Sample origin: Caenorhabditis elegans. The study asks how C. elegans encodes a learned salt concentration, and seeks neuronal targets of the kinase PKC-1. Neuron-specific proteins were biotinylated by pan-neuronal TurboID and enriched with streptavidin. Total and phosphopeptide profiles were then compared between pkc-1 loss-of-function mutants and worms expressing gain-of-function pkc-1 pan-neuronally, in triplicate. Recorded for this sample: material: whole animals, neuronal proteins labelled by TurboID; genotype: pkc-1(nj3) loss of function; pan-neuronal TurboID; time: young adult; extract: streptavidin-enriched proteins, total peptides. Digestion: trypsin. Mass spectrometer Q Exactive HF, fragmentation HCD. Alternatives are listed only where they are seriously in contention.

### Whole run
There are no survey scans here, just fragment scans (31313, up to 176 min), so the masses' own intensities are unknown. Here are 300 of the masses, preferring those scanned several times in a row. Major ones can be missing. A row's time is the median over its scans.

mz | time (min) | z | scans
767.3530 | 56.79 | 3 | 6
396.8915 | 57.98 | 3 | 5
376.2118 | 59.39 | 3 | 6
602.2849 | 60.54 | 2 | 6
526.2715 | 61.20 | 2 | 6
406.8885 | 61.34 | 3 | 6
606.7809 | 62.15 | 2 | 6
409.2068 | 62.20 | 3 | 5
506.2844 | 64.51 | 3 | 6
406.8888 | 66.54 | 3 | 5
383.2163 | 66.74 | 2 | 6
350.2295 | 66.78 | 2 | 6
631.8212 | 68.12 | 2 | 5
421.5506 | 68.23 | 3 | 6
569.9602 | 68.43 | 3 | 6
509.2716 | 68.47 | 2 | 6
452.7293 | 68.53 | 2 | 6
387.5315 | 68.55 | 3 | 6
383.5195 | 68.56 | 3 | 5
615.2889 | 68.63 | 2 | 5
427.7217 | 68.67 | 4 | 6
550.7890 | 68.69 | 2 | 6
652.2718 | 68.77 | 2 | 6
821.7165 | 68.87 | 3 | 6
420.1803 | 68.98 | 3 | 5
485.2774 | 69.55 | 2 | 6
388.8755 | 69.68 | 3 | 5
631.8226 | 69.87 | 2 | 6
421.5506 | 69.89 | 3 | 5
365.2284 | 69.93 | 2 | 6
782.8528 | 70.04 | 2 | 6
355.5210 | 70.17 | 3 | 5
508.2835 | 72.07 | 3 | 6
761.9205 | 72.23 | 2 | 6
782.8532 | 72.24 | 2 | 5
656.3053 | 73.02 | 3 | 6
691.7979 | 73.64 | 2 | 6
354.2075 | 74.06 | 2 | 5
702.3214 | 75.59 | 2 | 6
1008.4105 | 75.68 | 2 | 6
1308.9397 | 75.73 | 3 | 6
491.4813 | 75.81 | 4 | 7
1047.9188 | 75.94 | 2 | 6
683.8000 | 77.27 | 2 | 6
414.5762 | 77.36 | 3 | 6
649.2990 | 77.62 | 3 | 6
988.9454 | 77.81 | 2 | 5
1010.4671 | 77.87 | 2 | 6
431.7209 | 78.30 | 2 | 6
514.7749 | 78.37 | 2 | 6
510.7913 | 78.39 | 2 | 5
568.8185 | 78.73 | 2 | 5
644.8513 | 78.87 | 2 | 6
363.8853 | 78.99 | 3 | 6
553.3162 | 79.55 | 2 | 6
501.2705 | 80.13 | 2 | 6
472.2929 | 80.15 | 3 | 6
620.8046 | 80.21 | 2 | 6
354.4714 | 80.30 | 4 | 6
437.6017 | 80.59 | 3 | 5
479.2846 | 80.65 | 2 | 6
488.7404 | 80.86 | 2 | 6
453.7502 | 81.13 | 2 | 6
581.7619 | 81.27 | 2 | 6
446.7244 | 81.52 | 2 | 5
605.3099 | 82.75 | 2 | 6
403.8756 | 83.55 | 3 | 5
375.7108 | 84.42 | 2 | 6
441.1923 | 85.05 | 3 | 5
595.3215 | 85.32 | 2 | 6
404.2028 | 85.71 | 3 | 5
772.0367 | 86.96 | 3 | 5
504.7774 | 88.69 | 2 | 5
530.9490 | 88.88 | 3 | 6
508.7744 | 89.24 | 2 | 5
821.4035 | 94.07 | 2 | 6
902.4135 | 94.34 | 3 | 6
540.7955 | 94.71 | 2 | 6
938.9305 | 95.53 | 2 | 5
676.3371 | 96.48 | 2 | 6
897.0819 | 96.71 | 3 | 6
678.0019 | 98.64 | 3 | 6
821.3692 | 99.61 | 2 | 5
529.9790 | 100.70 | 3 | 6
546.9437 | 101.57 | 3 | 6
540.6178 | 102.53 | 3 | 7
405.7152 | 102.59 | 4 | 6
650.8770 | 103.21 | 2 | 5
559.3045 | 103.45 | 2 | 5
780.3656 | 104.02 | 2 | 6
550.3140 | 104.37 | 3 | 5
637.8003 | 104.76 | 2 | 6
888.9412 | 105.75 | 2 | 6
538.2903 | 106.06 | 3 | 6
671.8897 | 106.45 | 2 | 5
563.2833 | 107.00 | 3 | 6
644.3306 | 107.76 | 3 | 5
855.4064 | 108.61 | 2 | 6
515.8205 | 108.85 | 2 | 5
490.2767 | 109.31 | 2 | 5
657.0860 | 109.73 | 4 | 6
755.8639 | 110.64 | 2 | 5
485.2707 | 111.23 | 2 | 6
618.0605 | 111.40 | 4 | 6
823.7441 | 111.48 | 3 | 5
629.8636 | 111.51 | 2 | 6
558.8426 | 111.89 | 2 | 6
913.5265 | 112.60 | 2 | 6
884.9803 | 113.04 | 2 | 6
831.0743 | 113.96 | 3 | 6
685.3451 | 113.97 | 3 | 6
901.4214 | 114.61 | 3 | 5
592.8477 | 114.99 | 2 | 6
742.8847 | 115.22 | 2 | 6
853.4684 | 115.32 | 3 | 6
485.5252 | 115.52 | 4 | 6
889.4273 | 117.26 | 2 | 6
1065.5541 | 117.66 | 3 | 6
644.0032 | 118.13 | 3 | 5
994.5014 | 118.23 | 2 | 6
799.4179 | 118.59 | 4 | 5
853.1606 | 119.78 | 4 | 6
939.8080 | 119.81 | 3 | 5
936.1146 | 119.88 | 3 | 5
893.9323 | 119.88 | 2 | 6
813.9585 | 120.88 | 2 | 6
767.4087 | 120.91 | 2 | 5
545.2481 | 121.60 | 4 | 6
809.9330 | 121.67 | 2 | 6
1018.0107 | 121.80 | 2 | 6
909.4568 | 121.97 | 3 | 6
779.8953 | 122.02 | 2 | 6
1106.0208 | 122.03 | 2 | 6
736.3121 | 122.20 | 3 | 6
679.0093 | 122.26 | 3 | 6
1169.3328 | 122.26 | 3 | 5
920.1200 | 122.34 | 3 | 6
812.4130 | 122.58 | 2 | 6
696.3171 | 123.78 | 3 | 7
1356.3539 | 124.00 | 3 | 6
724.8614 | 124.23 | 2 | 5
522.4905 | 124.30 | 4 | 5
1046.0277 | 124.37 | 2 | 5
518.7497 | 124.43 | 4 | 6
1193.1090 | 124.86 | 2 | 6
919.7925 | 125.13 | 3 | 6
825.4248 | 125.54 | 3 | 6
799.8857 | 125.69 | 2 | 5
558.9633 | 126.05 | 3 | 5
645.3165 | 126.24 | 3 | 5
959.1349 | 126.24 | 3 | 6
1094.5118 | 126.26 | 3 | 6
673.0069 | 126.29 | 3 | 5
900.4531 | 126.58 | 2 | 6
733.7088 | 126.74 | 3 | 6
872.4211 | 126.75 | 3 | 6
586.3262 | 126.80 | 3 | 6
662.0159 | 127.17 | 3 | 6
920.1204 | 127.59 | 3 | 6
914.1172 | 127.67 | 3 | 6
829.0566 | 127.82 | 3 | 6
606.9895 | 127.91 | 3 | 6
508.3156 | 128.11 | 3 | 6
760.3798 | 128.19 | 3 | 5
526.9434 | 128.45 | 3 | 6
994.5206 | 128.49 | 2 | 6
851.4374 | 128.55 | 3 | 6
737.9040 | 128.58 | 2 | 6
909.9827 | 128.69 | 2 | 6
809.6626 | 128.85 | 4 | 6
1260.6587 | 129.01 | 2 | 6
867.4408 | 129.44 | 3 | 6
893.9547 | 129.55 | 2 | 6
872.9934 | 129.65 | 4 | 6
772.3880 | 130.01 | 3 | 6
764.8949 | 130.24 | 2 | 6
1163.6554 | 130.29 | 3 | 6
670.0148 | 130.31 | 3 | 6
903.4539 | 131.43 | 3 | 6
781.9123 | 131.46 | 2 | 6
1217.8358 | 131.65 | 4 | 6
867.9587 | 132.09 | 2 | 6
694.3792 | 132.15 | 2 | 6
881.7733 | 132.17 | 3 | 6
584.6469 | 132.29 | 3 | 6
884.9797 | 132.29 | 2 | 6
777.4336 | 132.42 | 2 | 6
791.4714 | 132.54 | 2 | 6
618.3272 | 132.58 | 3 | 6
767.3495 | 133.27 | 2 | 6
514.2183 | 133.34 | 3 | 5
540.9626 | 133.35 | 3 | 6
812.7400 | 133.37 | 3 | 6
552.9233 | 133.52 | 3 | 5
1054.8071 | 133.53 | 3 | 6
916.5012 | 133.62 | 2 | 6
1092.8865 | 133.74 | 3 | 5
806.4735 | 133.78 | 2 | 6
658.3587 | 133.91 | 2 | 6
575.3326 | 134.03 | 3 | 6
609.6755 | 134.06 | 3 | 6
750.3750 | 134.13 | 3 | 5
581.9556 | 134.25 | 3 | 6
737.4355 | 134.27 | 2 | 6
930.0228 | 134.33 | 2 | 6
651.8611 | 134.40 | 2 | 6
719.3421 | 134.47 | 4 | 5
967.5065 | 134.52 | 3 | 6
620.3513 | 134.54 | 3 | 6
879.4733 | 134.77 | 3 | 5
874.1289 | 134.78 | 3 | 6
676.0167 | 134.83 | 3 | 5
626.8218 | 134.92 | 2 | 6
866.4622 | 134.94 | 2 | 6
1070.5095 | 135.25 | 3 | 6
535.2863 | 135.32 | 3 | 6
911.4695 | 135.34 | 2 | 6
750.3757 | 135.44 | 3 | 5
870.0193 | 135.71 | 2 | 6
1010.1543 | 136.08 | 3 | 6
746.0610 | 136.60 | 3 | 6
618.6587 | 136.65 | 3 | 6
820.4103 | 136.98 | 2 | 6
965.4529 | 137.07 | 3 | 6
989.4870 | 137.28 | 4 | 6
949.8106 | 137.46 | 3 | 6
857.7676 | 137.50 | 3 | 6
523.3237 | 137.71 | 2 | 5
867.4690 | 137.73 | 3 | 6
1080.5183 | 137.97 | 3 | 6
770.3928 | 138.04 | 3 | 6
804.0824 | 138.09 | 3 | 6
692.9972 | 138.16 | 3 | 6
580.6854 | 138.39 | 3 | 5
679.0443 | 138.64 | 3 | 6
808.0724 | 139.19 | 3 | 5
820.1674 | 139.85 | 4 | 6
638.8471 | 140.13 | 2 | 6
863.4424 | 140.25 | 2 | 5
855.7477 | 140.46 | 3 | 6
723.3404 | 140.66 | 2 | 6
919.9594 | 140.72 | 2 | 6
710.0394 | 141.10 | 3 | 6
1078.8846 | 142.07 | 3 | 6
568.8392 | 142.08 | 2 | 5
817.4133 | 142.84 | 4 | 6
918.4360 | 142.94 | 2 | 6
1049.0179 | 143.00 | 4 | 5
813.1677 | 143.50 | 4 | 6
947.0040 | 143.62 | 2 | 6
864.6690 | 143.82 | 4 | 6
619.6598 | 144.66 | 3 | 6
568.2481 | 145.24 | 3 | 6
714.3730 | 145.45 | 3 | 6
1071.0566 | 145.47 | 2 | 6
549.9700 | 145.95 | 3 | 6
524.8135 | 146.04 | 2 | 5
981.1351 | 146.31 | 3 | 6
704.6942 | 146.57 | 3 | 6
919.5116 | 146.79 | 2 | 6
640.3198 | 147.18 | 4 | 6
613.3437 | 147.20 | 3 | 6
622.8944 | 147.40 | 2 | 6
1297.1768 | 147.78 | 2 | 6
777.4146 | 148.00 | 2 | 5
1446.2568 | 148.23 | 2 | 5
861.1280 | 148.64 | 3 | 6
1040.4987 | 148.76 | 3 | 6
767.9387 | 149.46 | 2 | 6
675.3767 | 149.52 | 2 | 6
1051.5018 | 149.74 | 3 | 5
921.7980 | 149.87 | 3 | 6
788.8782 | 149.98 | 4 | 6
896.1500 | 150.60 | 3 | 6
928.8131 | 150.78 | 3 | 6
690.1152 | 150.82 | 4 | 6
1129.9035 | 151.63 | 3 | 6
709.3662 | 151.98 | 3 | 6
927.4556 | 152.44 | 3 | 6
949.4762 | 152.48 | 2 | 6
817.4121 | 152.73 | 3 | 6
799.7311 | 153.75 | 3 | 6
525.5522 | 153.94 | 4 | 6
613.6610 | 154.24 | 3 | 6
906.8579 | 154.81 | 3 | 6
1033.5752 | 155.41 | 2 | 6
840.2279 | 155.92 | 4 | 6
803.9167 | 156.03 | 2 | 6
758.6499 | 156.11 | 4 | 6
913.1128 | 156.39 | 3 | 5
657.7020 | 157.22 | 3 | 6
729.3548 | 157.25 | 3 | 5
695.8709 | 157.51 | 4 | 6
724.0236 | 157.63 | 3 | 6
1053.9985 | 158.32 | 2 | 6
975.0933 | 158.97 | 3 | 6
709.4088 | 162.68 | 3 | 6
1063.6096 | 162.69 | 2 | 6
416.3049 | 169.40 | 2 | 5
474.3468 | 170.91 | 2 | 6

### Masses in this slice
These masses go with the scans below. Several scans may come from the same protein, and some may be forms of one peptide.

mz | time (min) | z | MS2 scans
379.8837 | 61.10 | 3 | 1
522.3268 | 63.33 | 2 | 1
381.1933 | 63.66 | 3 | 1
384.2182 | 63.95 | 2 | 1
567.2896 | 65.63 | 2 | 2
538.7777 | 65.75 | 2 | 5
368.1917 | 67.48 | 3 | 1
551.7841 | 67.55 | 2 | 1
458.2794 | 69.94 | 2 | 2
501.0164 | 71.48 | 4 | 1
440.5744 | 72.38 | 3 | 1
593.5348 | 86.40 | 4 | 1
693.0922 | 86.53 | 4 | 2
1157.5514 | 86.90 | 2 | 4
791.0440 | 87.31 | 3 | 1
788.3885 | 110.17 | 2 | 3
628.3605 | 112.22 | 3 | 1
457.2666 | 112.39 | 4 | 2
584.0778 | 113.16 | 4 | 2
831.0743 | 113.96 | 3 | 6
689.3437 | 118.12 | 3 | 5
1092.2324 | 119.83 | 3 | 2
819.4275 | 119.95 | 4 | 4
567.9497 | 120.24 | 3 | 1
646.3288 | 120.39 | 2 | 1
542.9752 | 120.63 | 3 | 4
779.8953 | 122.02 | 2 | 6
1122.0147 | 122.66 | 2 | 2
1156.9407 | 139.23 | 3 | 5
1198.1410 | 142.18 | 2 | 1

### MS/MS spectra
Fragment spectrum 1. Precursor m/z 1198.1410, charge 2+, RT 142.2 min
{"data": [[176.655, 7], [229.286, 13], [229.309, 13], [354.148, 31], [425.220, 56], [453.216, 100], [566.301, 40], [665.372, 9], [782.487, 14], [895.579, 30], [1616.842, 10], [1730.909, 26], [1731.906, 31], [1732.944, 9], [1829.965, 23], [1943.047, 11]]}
Sequences that fit:
- C(pyrocam)PLVIVNSNELYDLPRPTLAK (confidence 40%)
Source protein: UDP-glucuronosyltransferase (ugt-62, Q21603), if the peptide is right
Peaks accounted for: 354.15 -> b3, 425.22 -> a4, 453.22 -> b4, 566.30 -> b5, 665.37 -> b6, 782.49 -> y7, 895.58 -> y8, 1616.84 -> y14, 1730.91 -> y15, 1731.91 -> y15 M+1, 1829.97 -> y16, 1943.05 -> y17

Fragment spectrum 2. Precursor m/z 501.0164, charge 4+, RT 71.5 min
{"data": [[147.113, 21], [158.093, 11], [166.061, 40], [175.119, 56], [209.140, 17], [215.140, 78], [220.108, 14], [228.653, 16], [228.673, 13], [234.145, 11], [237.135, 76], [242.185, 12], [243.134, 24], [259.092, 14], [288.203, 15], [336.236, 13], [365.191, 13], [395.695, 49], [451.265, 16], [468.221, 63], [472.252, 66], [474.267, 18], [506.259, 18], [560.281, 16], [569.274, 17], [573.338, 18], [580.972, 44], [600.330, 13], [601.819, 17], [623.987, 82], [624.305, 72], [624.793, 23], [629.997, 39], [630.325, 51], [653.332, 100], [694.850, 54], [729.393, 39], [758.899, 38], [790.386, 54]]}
Sequences that fit:
- IEELKGEGNKLHFQGSSK (confidence 99%)
Source protein: Co-chaperone protein daf-41 (daf-41, Q23280)
Peaks accounted for: 147.11 -> y1, 215.14 -> a2, 234.15 -> y2, 243.13 -> b2, 395.70 -> y7^2+, 506.26 -> y5, 601.82 -> y11^2+, 630.00 -> y17^3+, 653.33 -> y6, 694.85 -> y13^2+, 758.90 -> y14^2+, 790.39 -> y7

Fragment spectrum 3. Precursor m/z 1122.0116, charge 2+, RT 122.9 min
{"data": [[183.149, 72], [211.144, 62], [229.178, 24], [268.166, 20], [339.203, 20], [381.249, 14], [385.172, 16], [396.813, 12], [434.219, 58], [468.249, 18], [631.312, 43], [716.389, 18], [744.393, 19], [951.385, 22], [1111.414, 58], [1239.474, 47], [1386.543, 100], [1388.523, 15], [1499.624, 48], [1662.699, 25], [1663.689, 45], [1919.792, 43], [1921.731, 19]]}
Sequences that fit:
- LPIGAEYLFQC(cam)GSEEDMQR (confidence 99%)
Source protein: Spectrin beta chain (unc-70, E0AHA7)
Peaks accounted for: 183.15 -> a2, 211.14 -> b2, 268.17 -> internal PIG, 339.20 -> internal PIGA, 381.25 -> b4, 434.22 -> y3, 468.25 -> internal PIGAE, 631.31 -> internal PIGAEY, 744.39 -> b7, 951.39 -> y8, 1111.41 -> y9, 1239.47 -> y10, 1386.54 -> y11, 1499.62 -> y12, 1662.70 -> y13, 1663.69 -> y13 M+1, 1919.79 -> y16

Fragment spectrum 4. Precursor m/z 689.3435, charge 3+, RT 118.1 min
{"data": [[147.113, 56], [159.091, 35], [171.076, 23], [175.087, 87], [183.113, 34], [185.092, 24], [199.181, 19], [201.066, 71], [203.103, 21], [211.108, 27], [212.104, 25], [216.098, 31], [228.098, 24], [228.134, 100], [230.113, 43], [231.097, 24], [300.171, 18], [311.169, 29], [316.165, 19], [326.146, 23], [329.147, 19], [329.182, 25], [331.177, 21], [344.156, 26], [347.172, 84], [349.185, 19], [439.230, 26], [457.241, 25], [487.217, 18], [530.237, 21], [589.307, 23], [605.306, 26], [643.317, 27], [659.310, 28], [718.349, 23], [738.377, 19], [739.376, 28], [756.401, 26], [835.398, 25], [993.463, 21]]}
Sequences that fit: no peptide assigned

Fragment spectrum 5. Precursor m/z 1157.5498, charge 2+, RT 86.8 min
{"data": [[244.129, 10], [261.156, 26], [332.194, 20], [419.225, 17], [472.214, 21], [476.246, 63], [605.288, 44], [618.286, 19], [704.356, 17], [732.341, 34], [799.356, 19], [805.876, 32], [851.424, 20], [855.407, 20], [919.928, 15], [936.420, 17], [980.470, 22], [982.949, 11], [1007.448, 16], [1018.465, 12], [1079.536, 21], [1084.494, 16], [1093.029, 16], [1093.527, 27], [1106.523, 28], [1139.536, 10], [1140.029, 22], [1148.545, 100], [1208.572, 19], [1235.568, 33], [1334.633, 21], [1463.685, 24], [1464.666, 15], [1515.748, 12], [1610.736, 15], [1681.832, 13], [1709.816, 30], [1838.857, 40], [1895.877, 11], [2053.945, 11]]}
Sequences that fit:
- EGERPTEHAVEVEFVEGSANK (confidence 99%)
Source protein: Propionyl-CoA carboxylase alpha chain, mitochondrial (pcca-1, Q19842)
Peaks accounted for: 244.13 -> y2-17, 261.16 -> y2, 332.19 -> y3, 419.23 -> y4, 472.21 -> b4, 476.25 -> y5, 605.29 -> y6, 618.29 -> b11^2+, 704.36 -> y7, 732.34 -> b13^2+, 799.36 -> b7, 805.88 -> b14^2+, 851.42 -> y8, 855.41 -> b15^2+, 919.93 -> b16^2+, 936.42 -> b8, 980.47 -> y9, 982.95 -> b18-18^2+, 1007.45 -> b9, 1018.47 -> b19-18^2+, 1079.54 -> y10, 1084.49 -> b20^2+, 1093.03 -> y20^2+, 1093.53 -> y20^2+ M+1, 1106.52 -> b10, 1148.55 -> precursor-18^2+, 1208.57 -> y11, 1235.57 -> b11, 1334.63 -> b12, 1463.69 -> b13, 1515.75 -> y14, 1610.74 -> b14, 1709.82 -> b15, 1838.86 -> b16, 1895.88 -> b17, 2053.95 -> b19

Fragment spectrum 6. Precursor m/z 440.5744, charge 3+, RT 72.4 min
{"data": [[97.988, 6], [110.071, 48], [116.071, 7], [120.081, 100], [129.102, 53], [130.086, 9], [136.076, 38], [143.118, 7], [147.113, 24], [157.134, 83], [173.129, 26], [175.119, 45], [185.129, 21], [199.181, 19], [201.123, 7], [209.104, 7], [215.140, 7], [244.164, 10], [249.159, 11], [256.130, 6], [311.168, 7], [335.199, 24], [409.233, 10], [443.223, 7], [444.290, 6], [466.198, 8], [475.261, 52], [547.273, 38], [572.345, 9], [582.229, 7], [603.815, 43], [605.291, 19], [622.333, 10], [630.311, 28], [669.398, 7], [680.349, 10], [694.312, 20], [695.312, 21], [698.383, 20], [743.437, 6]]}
Sequences that fit:
- IIREEGFSNVR (confidence 99%)
Source protein: 2-methoxy-6-polyprenyl-1,4-benzoquinol methylase, mitochondrial (coq-5, P34666)
Peaks accounted for: 120.08 -> immonium F, 175.12 -> y1, 199.18 -> a2, 475.26 -> y4, 547.27 -> y9^2+, 603.82 -> y10^2+, 622.33 -> y5, 698.38 -> b6

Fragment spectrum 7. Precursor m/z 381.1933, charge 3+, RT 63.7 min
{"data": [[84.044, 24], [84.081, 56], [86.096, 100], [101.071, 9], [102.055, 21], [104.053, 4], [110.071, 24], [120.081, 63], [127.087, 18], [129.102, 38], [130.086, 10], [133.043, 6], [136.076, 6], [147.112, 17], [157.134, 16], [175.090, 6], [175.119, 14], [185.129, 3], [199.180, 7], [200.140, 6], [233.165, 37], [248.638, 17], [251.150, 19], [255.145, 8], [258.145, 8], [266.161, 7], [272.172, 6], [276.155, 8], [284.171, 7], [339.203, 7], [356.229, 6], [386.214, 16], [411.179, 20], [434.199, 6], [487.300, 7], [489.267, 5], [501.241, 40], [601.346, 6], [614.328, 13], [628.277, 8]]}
Sequences that fit:
- IHC(cam)LENVEK (confidence 99%)
Source protein: Spectrin beta chain (unc-70, E0AHA7)
Peaks accounted for: 84.04 -> immonium E-18, 84.08 -> immonium K-17, 86.10 -> immonium L/I, 102.06 -> immonium E, 110.07 -> immonium H, 129.10 -> y1-18, 130.09 -> y1-17, 133.04 -> immonium C(cam), 147.11 -> y1, 251.15 -> b2, 258.15 -> y2-18, 276.16 -> y2, 411.18 -> b3, 489.27 -> y4

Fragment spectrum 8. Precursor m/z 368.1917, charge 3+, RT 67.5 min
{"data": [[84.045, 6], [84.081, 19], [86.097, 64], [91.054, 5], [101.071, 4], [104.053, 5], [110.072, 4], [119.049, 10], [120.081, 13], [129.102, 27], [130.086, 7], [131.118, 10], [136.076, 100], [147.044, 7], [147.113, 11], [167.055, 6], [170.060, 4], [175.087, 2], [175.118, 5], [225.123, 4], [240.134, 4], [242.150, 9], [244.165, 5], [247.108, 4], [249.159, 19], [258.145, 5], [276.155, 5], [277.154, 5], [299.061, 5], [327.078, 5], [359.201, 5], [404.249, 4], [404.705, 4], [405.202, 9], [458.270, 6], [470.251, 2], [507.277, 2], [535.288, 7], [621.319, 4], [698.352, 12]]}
Sequences that fit:
- YLQYMKEK (confidence 99%)
Source protein: Propionyl-CoA carboxylase alpha chain, mitochondrial (pcca-1, Q19842)
Peaks accounted for: 84.05 -> immonium E-18, 84.08 -> immonium K-17, 86.10 -> immonium L/I, 101.07 -> immonium Q, 104.05 -> immonium M, 129.10 -> y1-18, 130.09 -> y1-17, 136.08 -> immonium Y, 147.11 -> y1, 242.15 -> internal LQ, 249.16 -> a2, 258.15 -> y2-18, 276.16 -> y2, 277.15 -> b2, 404.25 -> y3, 404.71 -> y6-18^2+, 405.20 -> b6-18^2+, 470.25 -> y7^2+, 535.29 -> y4, 698.35 -> y5

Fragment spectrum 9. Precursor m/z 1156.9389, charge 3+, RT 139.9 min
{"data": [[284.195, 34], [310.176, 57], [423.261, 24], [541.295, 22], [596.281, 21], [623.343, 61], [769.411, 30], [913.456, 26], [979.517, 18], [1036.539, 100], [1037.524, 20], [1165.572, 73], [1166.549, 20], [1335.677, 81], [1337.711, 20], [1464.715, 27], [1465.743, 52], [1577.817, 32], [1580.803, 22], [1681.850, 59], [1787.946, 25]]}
Sequences that fit:
- AIVAGEVEPTKEQIDTPILEGLEGDQLAELYK (confidence 90%)
Source protein: Nucleosome assembly protein 1-like 1 (nap-1, Q19007)
Peaks accounted for: 284.20 -> b3, 310.18 -> y2, 423.26 -> y3, 541.30 -> b6, 623.34 -> y5, 769.41 -> b8, 979.52 -> y8, 1036.54 -> y9, 1165.57 -> y10, 1335.68 -> y12, 1464.72 -> y13, 1577.82 -> y14, 1580.80 -> b15, 1681.85 -> b16, 1787.95 -> y16

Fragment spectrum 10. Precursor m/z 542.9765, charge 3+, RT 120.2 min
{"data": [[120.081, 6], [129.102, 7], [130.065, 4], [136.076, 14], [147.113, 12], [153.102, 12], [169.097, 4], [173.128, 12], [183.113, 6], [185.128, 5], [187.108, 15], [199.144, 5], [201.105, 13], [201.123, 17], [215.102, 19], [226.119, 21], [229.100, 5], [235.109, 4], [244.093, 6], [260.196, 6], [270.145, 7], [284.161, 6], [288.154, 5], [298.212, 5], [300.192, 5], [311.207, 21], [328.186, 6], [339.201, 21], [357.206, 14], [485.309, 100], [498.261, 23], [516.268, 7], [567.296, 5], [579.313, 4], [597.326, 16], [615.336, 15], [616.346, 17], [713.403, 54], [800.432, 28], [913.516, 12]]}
Sequences that fit:
- VDLSTVVLSPMPGAIK (confidence 99%)
Source protein: Propionyl-CoA carboxylase alpha chain, mitochondrial (pcca-1, Q19842)
Peaks accounted for: 129.10 -> y1-18, 147.11 -> y1, 173.13 -> internal LS-28, 183.11 -> internal LS-18, 185.13 -> internal AI, 187.11 -> a2, 199.14 -> internal VV, 201.11 -> internal PM-28, 201.12 -> internal LS, 215.10 -> b2, 226.12 -> internal PGA, 229.10 -> internal PM, 260.20 -> y2, 270.15 -> internal STV-18, 288.15 -> internal STV, 300.19 -> a3, 328.19 -> b3, 339.20 -> internal PGAI, 357.21 -> y7^2+, 485.31 -> y5, 498.26 -> b5-18, 516.27 -> b5, 567.30 -> internal PMPGAI, 597.33 -> b6-18, 615.34 -> b6, 616.35 -> y6, 713.40 -> y7, 800.43 -> y8, 913.52 -> y9

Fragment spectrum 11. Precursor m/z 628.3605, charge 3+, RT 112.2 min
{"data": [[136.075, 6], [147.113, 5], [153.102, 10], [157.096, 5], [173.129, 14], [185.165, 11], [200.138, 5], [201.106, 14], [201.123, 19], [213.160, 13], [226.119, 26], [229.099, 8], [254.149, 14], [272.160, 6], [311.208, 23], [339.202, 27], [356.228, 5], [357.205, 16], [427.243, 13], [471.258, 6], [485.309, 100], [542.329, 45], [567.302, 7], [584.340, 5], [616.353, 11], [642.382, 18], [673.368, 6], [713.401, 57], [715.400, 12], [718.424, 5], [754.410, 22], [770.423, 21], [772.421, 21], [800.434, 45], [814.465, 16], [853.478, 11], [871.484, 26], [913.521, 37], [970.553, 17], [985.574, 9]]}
Sequences that fit:
- (cam)-AKVDLSTVVLSPMPGAIK (confidence 25%)
- AKVD(cam)LSTVVLSPMPGAIK (confidence 15%)
- AK(cam)VDLSTVVLSPMPGAIK (confidence 15%)
Source protein: Propionyl-CoA carboxylase alpha chain, mitochondrial (pcca-1, Q19842), if the peptide is right
Fragments explained for the leading candidate: 147.11 -> y1, 173.13 -> internal LS-28, 185.17 -> internal VL-28, 201.11 -> internal PM-28, 201.12 -> internal LS, 213.16 -> internal VL, 226.12 -> internal PGA, 229.10 -> internal PM, 339.20 -> b3-17, 356.23 -> b3, 357.21 -> y7^2+, 427.24 -> b8-18^2+, 471.26 -> b4, 485.31 -> y5, 542.33 -> b10^2+, 584.34 -> b5, 616.35 -> y6, 713.40 -> y7, 754.41 -> b7-18, 772.42 -> b7, 800.43 -> y8, 853.48 -> b8-18, 871.48 -> b8, 913.52 -> y9, 970.55 -> b9

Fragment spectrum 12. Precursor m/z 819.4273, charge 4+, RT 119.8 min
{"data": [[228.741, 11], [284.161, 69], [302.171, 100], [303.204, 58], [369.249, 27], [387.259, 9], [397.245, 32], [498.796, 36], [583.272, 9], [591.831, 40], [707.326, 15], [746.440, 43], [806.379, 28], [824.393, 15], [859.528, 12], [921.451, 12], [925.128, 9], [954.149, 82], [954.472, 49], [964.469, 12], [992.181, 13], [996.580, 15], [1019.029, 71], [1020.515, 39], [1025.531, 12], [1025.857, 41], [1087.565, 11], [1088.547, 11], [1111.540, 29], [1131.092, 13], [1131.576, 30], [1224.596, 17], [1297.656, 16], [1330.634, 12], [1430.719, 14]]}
Sequences that fit:
- TVTISGDLNLSHPVN(deam)SIEVDGEHITTQIVGK (confidence 75%)
Source protein: Propionyl-CoA carboxylase alpha chain, mitochondrial (pcca-1, Q19842), if the peptide is right
Peaks accounted for: 284.16 -> b3-18, 302.17 -> b3, 303.20 -> y3, 397.25 -> b4-18, 498.80 -> y9^2+, 591.83 -> y11^2+, 746.44 -> y7, 859.53 -> y8, 925.13 -> y26^3+, 954.15 -> y27^3+, 996.58 -> y9, 1019.03 -> y19^2+, 1025.53 -> y29^3+, 1025.86 -> y29^3+ M+1, 1087.57 -> y20^2+, 1131.09 -> y21^2+, 1297.66 -> y12, 1430.72 -> y27^2+

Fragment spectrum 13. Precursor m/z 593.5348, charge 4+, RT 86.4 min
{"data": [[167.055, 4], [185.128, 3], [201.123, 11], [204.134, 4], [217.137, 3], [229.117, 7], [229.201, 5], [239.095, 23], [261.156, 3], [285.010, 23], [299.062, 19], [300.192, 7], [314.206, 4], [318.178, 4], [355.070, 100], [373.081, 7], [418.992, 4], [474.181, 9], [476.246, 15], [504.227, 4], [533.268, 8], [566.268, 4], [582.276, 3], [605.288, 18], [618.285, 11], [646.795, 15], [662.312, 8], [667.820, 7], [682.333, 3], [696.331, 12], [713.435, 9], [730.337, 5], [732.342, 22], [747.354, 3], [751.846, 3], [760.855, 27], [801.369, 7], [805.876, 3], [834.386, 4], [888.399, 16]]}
Sequences that fit: unknown

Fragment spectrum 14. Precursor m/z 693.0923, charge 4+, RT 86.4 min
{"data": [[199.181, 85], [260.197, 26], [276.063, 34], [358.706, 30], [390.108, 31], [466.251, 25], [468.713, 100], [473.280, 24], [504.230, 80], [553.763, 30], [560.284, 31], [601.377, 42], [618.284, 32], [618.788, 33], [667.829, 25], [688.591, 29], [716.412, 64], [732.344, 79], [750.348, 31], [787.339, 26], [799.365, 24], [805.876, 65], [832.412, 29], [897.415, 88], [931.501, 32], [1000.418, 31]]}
Relative to scan 5, the neutral mass is about 455.26 Da heavier. The peaks in common include scan 5's b7, b11^2+, b13^2+ and b14^2+. Moved by the same mass: scan 5's y2 to 716.41 (y6 here), y5 to 931.50 (y9 here).
Sequences that fit:
- EGERPTEHAVEVEFVEGSAN(deam)KAQVR (confidence 98%)
Source protein: Propionyl-CoA carboxylase alpha chain, mitochondrial (pcca-1, Q19842)
Peaks accounted for: 358.71 -> y6^2+, 466.25 -> y9^2+, 468.71 -> b8^2+, 473.28 -> y4, 504.23 -> b9^2+, 553.76 -> b10^2+, 601.38 -> y5, 618.28 -> b11^2+, 618.79 -> b11^2+ M+1, 667.83 -> b12^2+, 688.59 -> precursor-18^4+, 716.41 -> y6, 732.34 -> b13^2+, 799.37 -> b7, 805.88 -> b14^2+, 832.41 -> y15^2+, 931.50 -> y9

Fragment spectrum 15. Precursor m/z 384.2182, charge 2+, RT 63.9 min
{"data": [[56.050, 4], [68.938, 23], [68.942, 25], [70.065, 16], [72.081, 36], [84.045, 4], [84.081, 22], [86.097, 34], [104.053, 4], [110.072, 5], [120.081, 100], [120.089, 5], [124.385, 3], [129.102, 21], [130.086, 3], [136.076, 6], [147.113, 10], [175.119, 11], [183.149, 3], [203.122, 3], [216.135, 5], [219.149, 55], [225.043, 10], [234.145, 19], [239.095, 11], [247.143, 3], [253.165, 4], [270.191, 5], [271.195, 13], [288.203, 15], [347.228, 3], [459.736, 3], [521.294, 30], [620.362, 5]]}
Sequences that fit:
- FVSSISK (confidence 99%)
Source protein: Aspartate--tRNA ligase, cytoplasmic (dars-1, Q03577)
Peaks accounted for: 72.08 -> immonium V, 84.08 -> immonium K-17, 86.10 -> immonium L/I, 120.08 -> immonium F, 129.10 -> y1-18, 130.09 -> y1-17, 147.11 -> y1, 216.14 -> y2-18, 219.15 -> a2, 234.15 -> y2, 247.14 -> b2, 347.23 -> y3, 521.29 -> y5, 620.36 -> y6

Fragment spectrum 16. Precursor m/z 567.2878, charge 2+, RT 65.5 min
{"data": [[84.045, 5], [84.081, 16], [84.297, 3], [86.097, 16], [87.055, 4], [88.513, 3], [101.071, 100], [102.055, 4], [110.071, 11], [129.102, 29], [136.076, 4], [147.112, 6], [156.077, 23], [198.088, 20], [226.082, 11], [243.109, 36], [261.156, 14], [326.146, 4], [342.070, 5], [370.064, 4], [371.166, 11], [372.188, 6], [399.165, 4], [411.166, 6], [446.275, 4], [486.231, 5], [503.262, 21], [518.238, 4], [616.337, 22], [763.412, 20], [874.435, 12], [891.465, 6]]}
Sequences that fit:
- (cam)-ANQFLNQNK (confidence 65%)
Source protein: Propionyl-CoA carboxylase alpha chain, mitochondrial (pcca-1, Q19842), if the peptide is right
Peaks accounted for: 84.05 -> immonium Q-17, 84.08 -> immonium K-17, 86.10 -> immonium L/I, 87.06 -> immonium N, 101.07 -> a1, 129.10 -> y1-18, 147.11 -> y1, 226.08 -> b2-17, 243.11 -> b2, 261.16 -> y2, 371.17 -> b3, 372.19 -> y3-17, 486.23 -> y4-17, 503.26 -> y4, 518.24 -> b4, 616.34 -> y5, 763.41 -> y6, 874.44 -> y7-17, 891.47 -> y7

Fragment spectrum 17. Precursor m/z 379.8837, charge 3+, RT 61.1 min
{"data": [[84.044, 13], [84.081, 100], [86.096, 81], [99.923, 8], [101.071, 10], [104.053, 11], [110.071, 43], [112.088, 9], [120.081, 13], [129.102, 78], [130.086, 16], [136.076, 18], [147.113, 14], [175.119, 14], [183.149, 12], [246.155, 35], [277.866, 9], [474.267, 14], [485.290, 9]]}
Sequences that fit:
- KVADHLVEAR (confidence 90%)
Source protein: Conserved oligomeric Golgi complex subunit 8 (cogc-8, O44502)
Peaks accounted for: 84.04 -> immonium E-18, 84.08 -> immonium K-17, 86.10 -> immonium L/I, 110.07 -> immonium H, 112.09 -> immonium R-17, 175.12 -> y1, 246.16 -> y2, 474.27 -> y4

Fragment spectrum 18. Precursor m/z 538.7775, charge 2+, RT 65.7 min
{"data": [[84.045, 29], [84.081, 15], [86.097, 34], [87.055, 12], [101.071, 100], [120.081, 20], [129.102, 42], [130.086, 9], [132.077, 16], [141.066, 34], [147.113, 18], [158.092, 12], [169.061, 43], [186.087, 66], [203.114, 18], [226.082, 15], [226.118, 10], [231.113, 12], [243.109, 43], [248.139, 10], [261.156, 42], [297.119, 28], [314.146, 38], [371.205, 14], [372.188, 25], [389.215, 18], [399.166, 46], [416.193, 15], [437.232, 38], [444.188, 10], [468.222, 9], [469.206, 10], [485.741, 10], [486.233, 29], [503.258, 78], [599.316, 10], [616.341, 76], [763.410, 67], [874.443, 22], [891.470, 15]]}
Sequences that fit:
- ANQFLNQNK (confidence 99%)
Source protein: Propionyl-CoA carboxylase alpha chain, mitochondrial (pcca-1, Q19842)
Peaks accounted for: 84.05 -> immonium Q-17, 84.08 -> immonium K-17, 86.10 -> immonium L/I, 87.06 -> immonium N, 101.07 -> immonium Q, 120.08 -> immonium F, 129.10 -> y1-18, 130.09 -> y1-17, 147.11 -> y1, 158.09 -> a2, 169.06 -> b2-17, 186.09 -> b2, 243.11 -> internal NQ, 261.16 -> y2, 297.12 -> b3-17, 314.15 -> b3, 371.21 -> y3-18, 372.19 -> y3-17, 389.22 -> y3, 444.19 -> b4-17, 486.23 -> y4-17, 503.26 -> y4, 599.32 -> y5-17, 616.34 -> y5, 763.41 -> y6, 874.44 -> y7-17, 891.47 -> y7

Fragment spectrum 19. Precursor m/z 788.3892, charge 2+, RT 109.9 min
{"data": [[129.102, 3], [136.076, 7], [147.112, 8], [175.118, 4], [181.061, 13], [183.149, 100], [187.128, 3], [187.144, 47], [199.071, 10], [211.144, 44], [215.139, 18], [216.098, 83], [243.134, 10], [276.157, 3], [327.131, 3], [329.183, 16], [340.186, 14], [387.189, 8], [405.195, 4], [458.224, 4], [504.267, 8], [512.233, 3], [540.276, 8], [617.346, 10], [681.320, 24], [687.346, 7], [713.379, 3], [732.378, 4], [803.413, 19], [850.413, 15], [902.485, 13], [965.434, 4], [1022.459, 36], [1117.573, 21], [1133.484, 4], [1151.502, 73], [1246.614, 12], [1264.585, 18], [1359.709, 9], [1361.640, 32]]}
Sequences that fit:
- TIPIEGDYFTYTR (confidence 99%)
Source protein: Aldehyde dehydrogenase domain-containing protein (alh-1, Q20780)
Peaks accounted for: 136.08 -> immonium Y, 175.12 -> y1, 183.15 -> internal IP-28, 187.14 -> a2, 211.14 -> internal IP, 215.14 -> b2, 243.13 -> internal IE, 340.19 -> internal PIE, 512.23 -> internal PIEGD, 540.28 -> y4, 681.32 -> y11^2+, 687.35 -> y5, 850.41 -> y6, 965.43 -> y7, 1022.46 -> y8, 1133.48 -> y9-18, 1151.50 -> y9, 1264.59 -> y10, 1361.64 -> y11
Likely also present: SQLESQVADLVEEK [z=2] - 147.11 -> y1, 216.10 -> b2, 276.16 -> y2, 329.18 -> b3, 405.20 -> y3, 458.22 -> b4, 504.27 -> y4, 617.35 -> y5, 732.38 -> y6, 803.41 -> y7, 902.49 -> y8, 1117.57 -> y10, 1246.61 -> y11, 1359.71 -> y12

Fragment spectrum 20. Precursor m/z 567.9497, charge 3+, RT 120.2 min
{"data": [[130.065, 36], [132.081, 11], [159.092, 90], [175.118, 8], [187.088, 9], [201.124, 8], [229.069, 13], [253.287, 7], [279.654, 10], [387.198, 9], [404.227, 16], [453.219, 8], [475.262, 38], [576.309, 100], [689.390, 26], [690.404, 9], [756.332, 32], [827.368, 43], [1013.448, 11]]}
Sequences that fit:
- DLDHFQAWLTATQR (confidence 99%)
Source protein: Spectrin beta chain (unc-70, E0AHA7)
Peaks accounted for: 159.09 -> immonium W, 175.12 -> y1, 201.12 -> a2, 279.65 -> y5-18^2+, 387.20 -> y3-17, 404.23 -> y3, 475.26 -> y4, 576.31 -> y5, 689.39 -> y6, 756.33 -> b6, 827.37 -> b7, 1013.45 -> b8

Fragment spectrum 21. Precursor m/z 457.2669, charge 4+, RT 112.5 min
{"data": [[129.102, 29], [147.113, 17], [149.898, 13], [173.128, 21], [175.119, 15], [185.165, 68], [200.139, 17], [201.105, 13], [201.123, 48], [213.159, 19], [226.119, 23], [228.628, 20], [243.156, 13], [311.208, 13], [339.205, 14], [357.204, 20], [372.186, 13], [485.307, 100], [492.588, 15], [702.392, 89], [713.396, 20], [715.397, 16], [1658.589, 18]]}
Compared with scan 10, the neutral mass is about 199.13 Da heavier. The peaks in common include that scan's y1, y5, y7 and y7^2+. Moved by the same mass: scan 10's b5 to 715.40 (b7 here).
Sequences that fit:
- AKVDLSTVVLSPMPGAIK (confidence 90%)
Source protein: Propionyl-CoA carboxylase alpha chain, mitochondrial (pcca-1, Q19842)
Peaks accounted for: 129.10 -> y1-18, 147.11 -> y1, 200.14 -> b2, 226.12 -> internal PGA, 243.16 -> y5^2+, 339.21 -> internal PGAI, 357.20 -> y7^2+, 485.31 -> y5, 713.40 -> y7, 715.40 -> b7

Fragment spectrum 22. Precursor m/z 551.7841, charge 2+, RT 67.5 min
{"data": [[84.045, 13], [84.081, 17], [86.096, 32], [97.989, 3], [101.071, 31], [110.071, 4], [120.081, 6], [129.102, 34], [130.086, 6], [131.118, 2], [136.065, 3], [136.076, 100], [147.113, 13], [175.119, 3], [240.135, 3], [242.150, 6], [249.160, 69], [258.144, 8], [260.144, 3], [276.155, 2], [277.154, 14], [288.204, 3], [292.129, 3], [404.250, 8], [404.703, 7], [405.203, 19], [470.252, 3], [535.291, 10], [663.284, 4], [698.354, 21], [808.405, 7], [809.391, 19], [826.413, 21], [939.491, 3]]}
The same neutral mass as scan 8, in a different charge state and at about the same time. Recurring here: that scan's b2, y1, y2, y3, y4, y5 and y7^2+.
Sequences that fit:
- YLQYMKEK (confidence 99%)
Source protein: Propionyl-CoA carboxylase alpha chain, mitochondrial (pcca-1, Q19842)
Peaks accounted for: 84.05 -> immonium E-18, 84.08 -> immonium K-17, 86.10 -> immonium L/I, 101.07 -> immonium Q, 129.10 -> y1-18, 130.09 -> y1-17, 136.08 -> immonium Y, 147.11 -> y1, 242.15 -> internal LQ, 249.16 -> a2, 258.14 -> y2-18, 260.14 -> internal MK, 276.16 -> y2, 277.15 -> b2, 292.13 -> internal QY, 404.25 -> y3, 404.70 -> y6-18^2+, 405.20 -> b6-18^2+, 470.25 -> y7^2+, 535.29 -> y4, 698.35 -> y5, 808.41 -> y6-18, 826.41 -> y6, 939.49 -> y7

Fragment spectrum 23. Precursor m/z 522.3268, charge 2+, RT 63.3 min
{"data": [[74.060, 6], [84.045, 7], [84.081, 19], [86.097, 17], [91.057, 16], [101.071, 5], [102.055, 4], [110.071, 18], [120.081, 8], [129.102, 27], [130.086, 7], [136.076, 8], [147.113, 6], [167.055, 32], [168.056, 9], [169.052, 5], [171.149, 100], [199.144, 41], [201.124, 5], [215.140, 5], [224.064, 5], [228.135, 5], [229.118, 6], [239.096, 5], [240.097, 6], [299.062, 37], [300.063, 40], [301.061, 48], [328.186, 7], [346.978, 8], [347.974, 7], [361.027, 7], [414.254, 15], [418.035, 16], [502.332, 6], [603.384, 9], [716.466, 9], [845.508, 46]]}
Sequences that fit:
- VVEITVQKK (confidence 99%)
Source protein: Co-chaperone protein daf-41 (daf-41, Q23280)
Peaks accounted for: 74.06 -> immonium T, 84.05 -> immonium E-18, 84.08 -> immonium K-17, 86.10 -> immonium L/I, 101.07 -> immonium Q, 102.06 -> immonium E, 129.10 -> y1-18, 130.09 -> y1-17, 147.11 -> y1, 171.15 -> a2, 199.14 -> b2, 201.12 -> internal TV, 215.14 -> internal IT, 228.14 -> internal VQ, 229.12 -> internal VE, 328.19 -> b3, 414.25 -> y7-18^2+, 502.33 -> y4, 603.38 -> y5, 716.47 -> y6, 845.51 -> y7

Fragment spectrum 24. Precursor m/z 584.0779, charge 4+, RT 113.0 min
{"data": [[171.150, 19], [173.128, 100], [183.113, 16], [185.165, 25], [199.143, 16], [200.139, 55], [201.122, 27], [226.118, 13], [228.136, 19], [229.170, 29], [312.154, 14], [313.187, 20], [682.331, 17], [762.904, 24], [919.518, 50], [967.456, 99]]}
Sequences that fit:
- VVNIGGLGVGFDSAKPLTGEFKK (confidence 60%)
Source protein: UDP-glucuronosyltransferase (ugt-62, Q21603), if the peptide is right
Peaks accounted for: 171.15 -> a2, 199.14 -> b2, 228.14 -> internal IGG, 313.19 -> b3, 762.90 -> y14^2+, 919.52 -> y8

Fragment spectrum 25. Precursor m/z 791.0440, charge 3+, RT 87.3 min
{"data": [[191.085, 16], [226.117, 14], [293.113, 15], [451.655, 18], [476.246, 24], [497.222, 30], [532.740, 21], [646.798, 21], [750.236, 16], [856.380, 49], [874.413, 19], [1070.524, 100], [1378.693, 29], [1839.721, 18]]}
Sequences that fit:
- (cam)-EGERPTEHAVEVEFVEGSANK (confidence 25%)
Source protein: Propionyl-CoA carboxylase alpha chain, mitochondrial (pcca-1, Q19842), if the peptide is right
Peaks accounted for: 476.25 -> y5, 497.22 -> b8^2+, 532.74 -> b9^2+, 646.80 -> b11^2+, 856.38 -> b7, 1378.69 -> y13

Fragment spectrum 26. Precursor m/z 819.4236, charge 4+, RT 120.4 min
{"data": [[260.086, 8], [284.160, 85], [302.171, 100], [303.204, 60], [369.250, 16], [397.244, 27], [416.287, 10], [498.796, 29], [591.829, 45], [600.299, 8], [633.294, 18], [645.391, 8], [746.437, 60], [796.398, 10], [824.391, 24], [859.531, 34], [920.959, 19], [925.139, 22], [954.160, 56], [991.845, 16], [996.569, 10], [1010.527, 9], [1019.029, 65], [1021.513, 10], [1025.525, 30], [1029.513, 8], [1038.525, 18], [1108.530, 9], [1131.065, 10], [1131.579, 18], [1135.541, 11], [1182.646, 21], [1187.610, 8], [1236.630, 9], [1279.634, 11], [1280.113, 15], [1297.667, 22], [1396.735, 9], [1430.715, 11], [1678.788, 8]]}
Sequences that fit:
- TVTISGDLNLSHPVN(deam)SIEVDGEHITTQIVGK (confidence 90%)
Source protein: Propionyl-CoA carboxylase alpha chain, mitochondrial (pcca-1, Q19842)
Peaks accounted for: 260.09 -> internal SGD, 284.16 -> b3-18, 302.17 -> b3, 303.20 -> y3, 397.24 -> b4-18, 416.29 -> y4, 498.80 -> y9^2+, 591.83 -> y11^2+, 645.39 -> y6, 746.44 -> y7, 859.53 -> y8, 920.96 -> y17^2+, 925.14 -> y26^3+, 954.16 -> y27^3+, 991.85 -> y28^3+, 996.57 -> y9, 1010.53 -> y19-17^2+, 1019.03 -> y19^2+, 1025.53 -> y29^3+, 1038.53 -> b20-17^2+, 1131.07 -> y21^2+, 1182.65 -> y11, 1187.61 -> y22^2+, 1297.67 -> y12, 1396.74 -> y13, 1430.72 -> y27^2+

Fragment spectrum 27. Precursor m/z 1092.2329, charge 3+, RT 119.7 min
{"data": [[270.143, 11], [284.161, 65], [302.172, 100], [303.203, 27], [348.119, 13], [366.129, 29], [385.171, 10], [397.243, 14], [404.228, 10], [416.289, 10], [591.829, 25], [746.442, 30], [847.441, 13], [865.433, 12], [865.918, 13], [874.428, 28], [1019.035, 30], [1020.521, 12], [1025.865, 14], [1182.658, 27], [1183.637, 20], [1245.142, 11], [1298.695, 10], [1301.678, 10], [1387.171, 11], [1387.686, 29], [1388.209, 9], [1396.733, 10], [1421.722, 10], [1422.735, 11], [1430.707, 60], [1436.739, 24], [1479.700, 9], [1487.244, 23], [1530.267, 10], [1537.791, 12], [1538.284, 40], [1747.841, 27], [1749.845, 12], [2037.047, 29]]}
The same neutral mass as scan 26, at another charge. Shared peaks include that scan's y3, y4, y7, y11, y11^2+, y13, y19^2+ and y27^2+.
Sequences that fit:
- TVTISGDLNLSHPVN(deam)SIEVDGEHITTQIVGK (confidence 80%)
Source protein: Propionyl-CoA carboxylase alpha chain, mitochondrial (pcca-1, Q19842), if the peptide is right
Peaks accounted for: 284.16 -> b3-18, 302.17 -> b3, 303.20 -> y3, 397.24 -> b4-18, 416.29 -> y4, 591.83 -> y11^2+, 746.44 -> y7, 1019.04 -> y19^2+, 1182.66 -> y11, 1396.73 -> y13, 1421.72 -> y27-18^2+, 1430.71 -> y27^2+, 1487.24 -> y28^2+, 1537.79 -> y29^2+, 1538.28 -> y29^2+ M+1, 2037.05 -> y19

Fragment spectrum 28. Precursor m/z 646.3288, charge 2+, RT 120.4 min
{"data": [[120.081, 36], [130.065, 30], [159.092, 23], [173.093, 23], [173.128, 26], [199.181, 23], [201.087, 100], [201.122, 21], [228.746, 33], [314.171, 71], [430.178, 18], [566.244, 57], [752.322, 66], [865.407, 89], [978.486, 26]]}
Sequences that fit:
- EALLLWC(cam)QMK (confidence 99%)
Source protein: Spectrin beta chain (unc-70, E0AHA7)
Peaks accounted for: 159.09 -> immonium W, 173.09 -> a2, 201.09 -> b2, 314.17 -> b3, 566.24 -> y4, 752.32 -> y5, 865.41 -> y6, 978.49 -> y7

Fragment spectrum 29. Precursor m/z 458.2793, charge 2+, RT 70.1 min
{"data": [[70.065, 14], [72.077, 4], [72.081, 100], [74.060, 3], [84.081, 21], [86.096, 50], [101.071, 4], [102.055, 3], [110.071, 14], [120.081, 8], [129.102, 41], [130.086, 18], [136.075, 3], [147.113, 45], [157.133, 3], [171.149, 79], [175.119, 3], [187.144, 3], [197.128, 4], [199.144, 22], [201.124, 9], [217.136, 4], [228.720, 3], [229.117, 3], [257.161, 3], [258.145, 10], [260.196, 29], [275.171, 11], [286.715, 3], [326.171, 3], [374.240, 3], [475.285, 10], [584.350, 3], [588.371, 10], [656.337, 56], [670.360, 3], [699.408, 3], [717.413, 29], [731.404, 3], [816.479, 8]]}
Against scan 23, this peptide measures about 128.10 Da lighter. Shared peaks include scan 23's b2 and y1. Moved by the same mass: scan 23's y4 to 374.24 (y3 here), y5 to 475.29 (y4 here), y6 to 588.37 (y5 here), y7 to 717.41 (y6 here).
Sequences that fit:
- VVEITVQK (confidence 99%)
Source protein: Co-chaperone protein daf-41 (daf-41, Q23280)
Peaks accounted for: 72.08 -> immonium V, 74.06 -> immonium T, 84.08 -> immonium K-17, 86.10 -> immonium L/I, 101.07 -> immonium Q, 102.06 -> immonium E, 129.10 -> y1-18, 130.09 -> y1-17, 147.11 -> y1, 171.15 -> a2, 199.14 -> b2, 201.12 -> internal TV, 229.12 -> internal VE, 257.16 -> y2-18, 258.15 -> y2-17, 275.17 -> y2, 374.24 -> y3, 475.29 -> y4, 588.37 -> y5, 699.41 -> y6-18, 717.41 -> y6, 816.48 -> y7

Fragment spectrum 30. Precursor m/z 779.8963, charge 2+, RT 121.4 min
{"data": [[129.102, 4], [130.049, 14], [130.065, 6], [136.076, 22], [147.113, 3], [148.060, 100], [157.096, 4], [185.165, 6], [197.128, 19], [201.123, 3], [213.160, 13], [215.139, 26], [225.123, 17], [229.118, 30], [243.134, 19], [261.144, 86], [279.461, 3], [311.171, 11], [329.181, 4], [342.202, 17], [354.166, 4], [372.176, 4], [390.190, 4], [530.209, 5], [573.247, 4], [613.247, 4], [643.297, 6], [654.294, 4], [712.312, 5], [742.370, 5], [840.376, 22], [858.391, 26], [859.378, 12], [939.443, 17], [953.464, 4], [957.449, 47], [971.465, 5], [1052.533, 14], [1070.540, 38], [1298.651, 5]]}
Sequences that fit:
- VGATVDEGEVLVELE (confidence 99%)
Source protein: Propionyl-CoA carboxylase alpha chain, mitochondrial (pcca-1, Q19842)
Peaks accounted for: 129.10 -> a2, 130.05 -> y1-18, 148.06 -> y1, 157.10 -> b2, 185.17 -> internal VL-28, 201.12 -> internal TV, 213.16 -> internal VL, 229.12 -> internal EV, 243.13 -> y2-18, 261.14 -> y2, 311.17 -> b4-18, 329.18 -> b4, 342.20 -> internal EVL, 372.18 -> y3-18, 390.19 -> y3, 840.38 -> b9-18, 858.39 -> b9, 939.44 -> b10-18, 957.45 -> b10, 1052.53 -> b11-18, 1070.54 -> b11, 1298.65 -> b13

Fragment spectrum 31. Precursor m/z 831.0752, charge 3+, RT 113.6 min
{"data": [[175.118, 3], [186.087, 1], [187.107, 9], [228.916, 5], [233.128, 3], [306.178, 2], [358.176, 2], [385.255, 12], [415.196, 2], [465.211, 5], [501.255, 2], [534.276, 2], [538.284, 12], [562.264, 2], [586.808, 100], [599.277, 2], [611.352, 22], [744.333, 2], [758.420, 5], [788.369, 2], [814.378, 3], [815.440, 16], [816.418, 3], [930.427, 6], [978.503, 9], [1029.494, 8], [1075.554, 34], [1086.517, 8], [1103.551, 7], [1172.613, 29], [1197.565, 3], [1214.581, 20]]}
Sequences that fit: unknown

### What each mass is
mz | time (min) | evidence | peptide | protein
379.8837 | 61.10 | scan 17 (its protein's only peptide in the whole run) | KVADHLVEAR | cogc-8 (rests on one peptide)
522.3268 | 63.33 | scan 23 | VVEITVQKK | daf-41
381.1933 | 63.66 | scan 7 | IHC(cam)LENVEK | unc-70
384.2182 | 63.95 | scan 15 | FVSSISK | dars-1
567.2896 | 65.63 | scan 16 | (cam)-ANQFLNQNK (uncertain) | pcca-1, if the peptide is right
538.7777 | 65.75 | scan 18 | ANQFLNQNK | pcca-1
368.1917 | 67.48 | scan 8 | YLQYMKEK | pcca-1
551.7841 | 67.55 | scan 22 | YLQYMKEK | pcca-1
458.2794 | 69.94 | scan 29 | VVEITVQK | daf-41
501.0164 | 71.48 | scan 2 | IEELKGEGNKLHFQGSSK | daf-41
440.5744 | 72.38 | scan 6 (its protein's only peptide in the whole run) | IIREEGFSNVR | coq-5 (rests on one peptide)
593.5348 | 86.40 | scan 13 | unassigned | -
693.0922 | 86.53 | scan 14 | EGERPTEHAVEVEFVEGSAN(deam)KAQVR | pcca-1
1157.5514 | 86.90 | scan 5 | EGERPTEHAVEVEFVEGSANK | pcca-1
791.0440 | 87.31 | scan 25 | (cam)-EGERPTEHAVEVEFVEGSANK (only a guess) | pcca-1, if the peptide is right
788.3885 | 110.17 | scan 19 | TIPIEGDYFTYTR | alh-1
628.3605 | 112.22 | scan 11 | (cam)-AKVDLSTVVLSPMPGAIK (only a guess) | pcca-1, if the peptide is right
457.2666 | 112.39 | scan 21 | AKVDLSTVVLSPMPGAIK | pcca-1
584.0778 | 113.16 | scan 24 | VVNIGGLGVGFDSAKPLTGEFKK (uncertain) | ugt-62, if the peptide is right
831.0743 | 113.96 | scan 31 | unassigned | -
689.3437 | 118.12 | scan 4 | unassigned | -
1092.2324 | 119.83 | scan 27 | TVTISGDLNLSHPVN(deam)SIEVDGEHITTQIVGK (uncertain) | pcca-1, if the peptide is right
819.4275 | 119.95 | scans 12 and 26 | TVTISGDLNLSHPVN(deam)SIEVDGEHITTQIVGK | pcca-1
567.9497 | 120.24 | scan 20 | DLDHFQAWLTATQR | unc-70
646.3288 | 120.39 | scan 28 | EALLLWC(cam)QMK | unc-70
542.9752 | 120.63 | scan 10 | VDLSTVVLSPMPGAIK | pcca-1
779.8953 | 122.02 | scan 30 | VGATVDEGEVLVELE | pcca-1
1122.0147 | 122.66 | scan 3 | LPIGAEYLFQC(cam)GSEEDMQR | unc-70
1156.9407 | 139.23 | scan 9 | AIVAGEVEPTKEQIDTPILEGLEGDQLAELYK | nap-1
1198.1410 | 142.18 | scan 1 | C(pyrocam)PLVIVNSNELYDLPRPTLAK (only a guess) | ugt-62, if the peptide is right

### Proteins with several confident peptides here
- Scans 2, 23 and 29: 3 peptides of Co-chaperone protein daf-41 (daf-41, Q23280). These scans cover residues 27-44 and 72-80 of its 175 residues.
- Scans 3, 7, 20 and 28: 4 peptides of Spectrin beta chain (unc-70, E0AHA7). These scans cover residues 165-173, 232-241, 1129-1142 and 2266-2284 of its 2326 residues.
- Scans 5, 8, 10, 14, 18, 21, 22, 26 and 30: 8 peptides of Propionyl-CoA carboxylase alpha chain, mitochondrial (pcca-1, Q19842). These scans cover residues 526-534, 557-581, 586-616, 642-667 and 710-724 of its 724 residues. Scans 11, 12, 16, 25 and 27 may belong here too.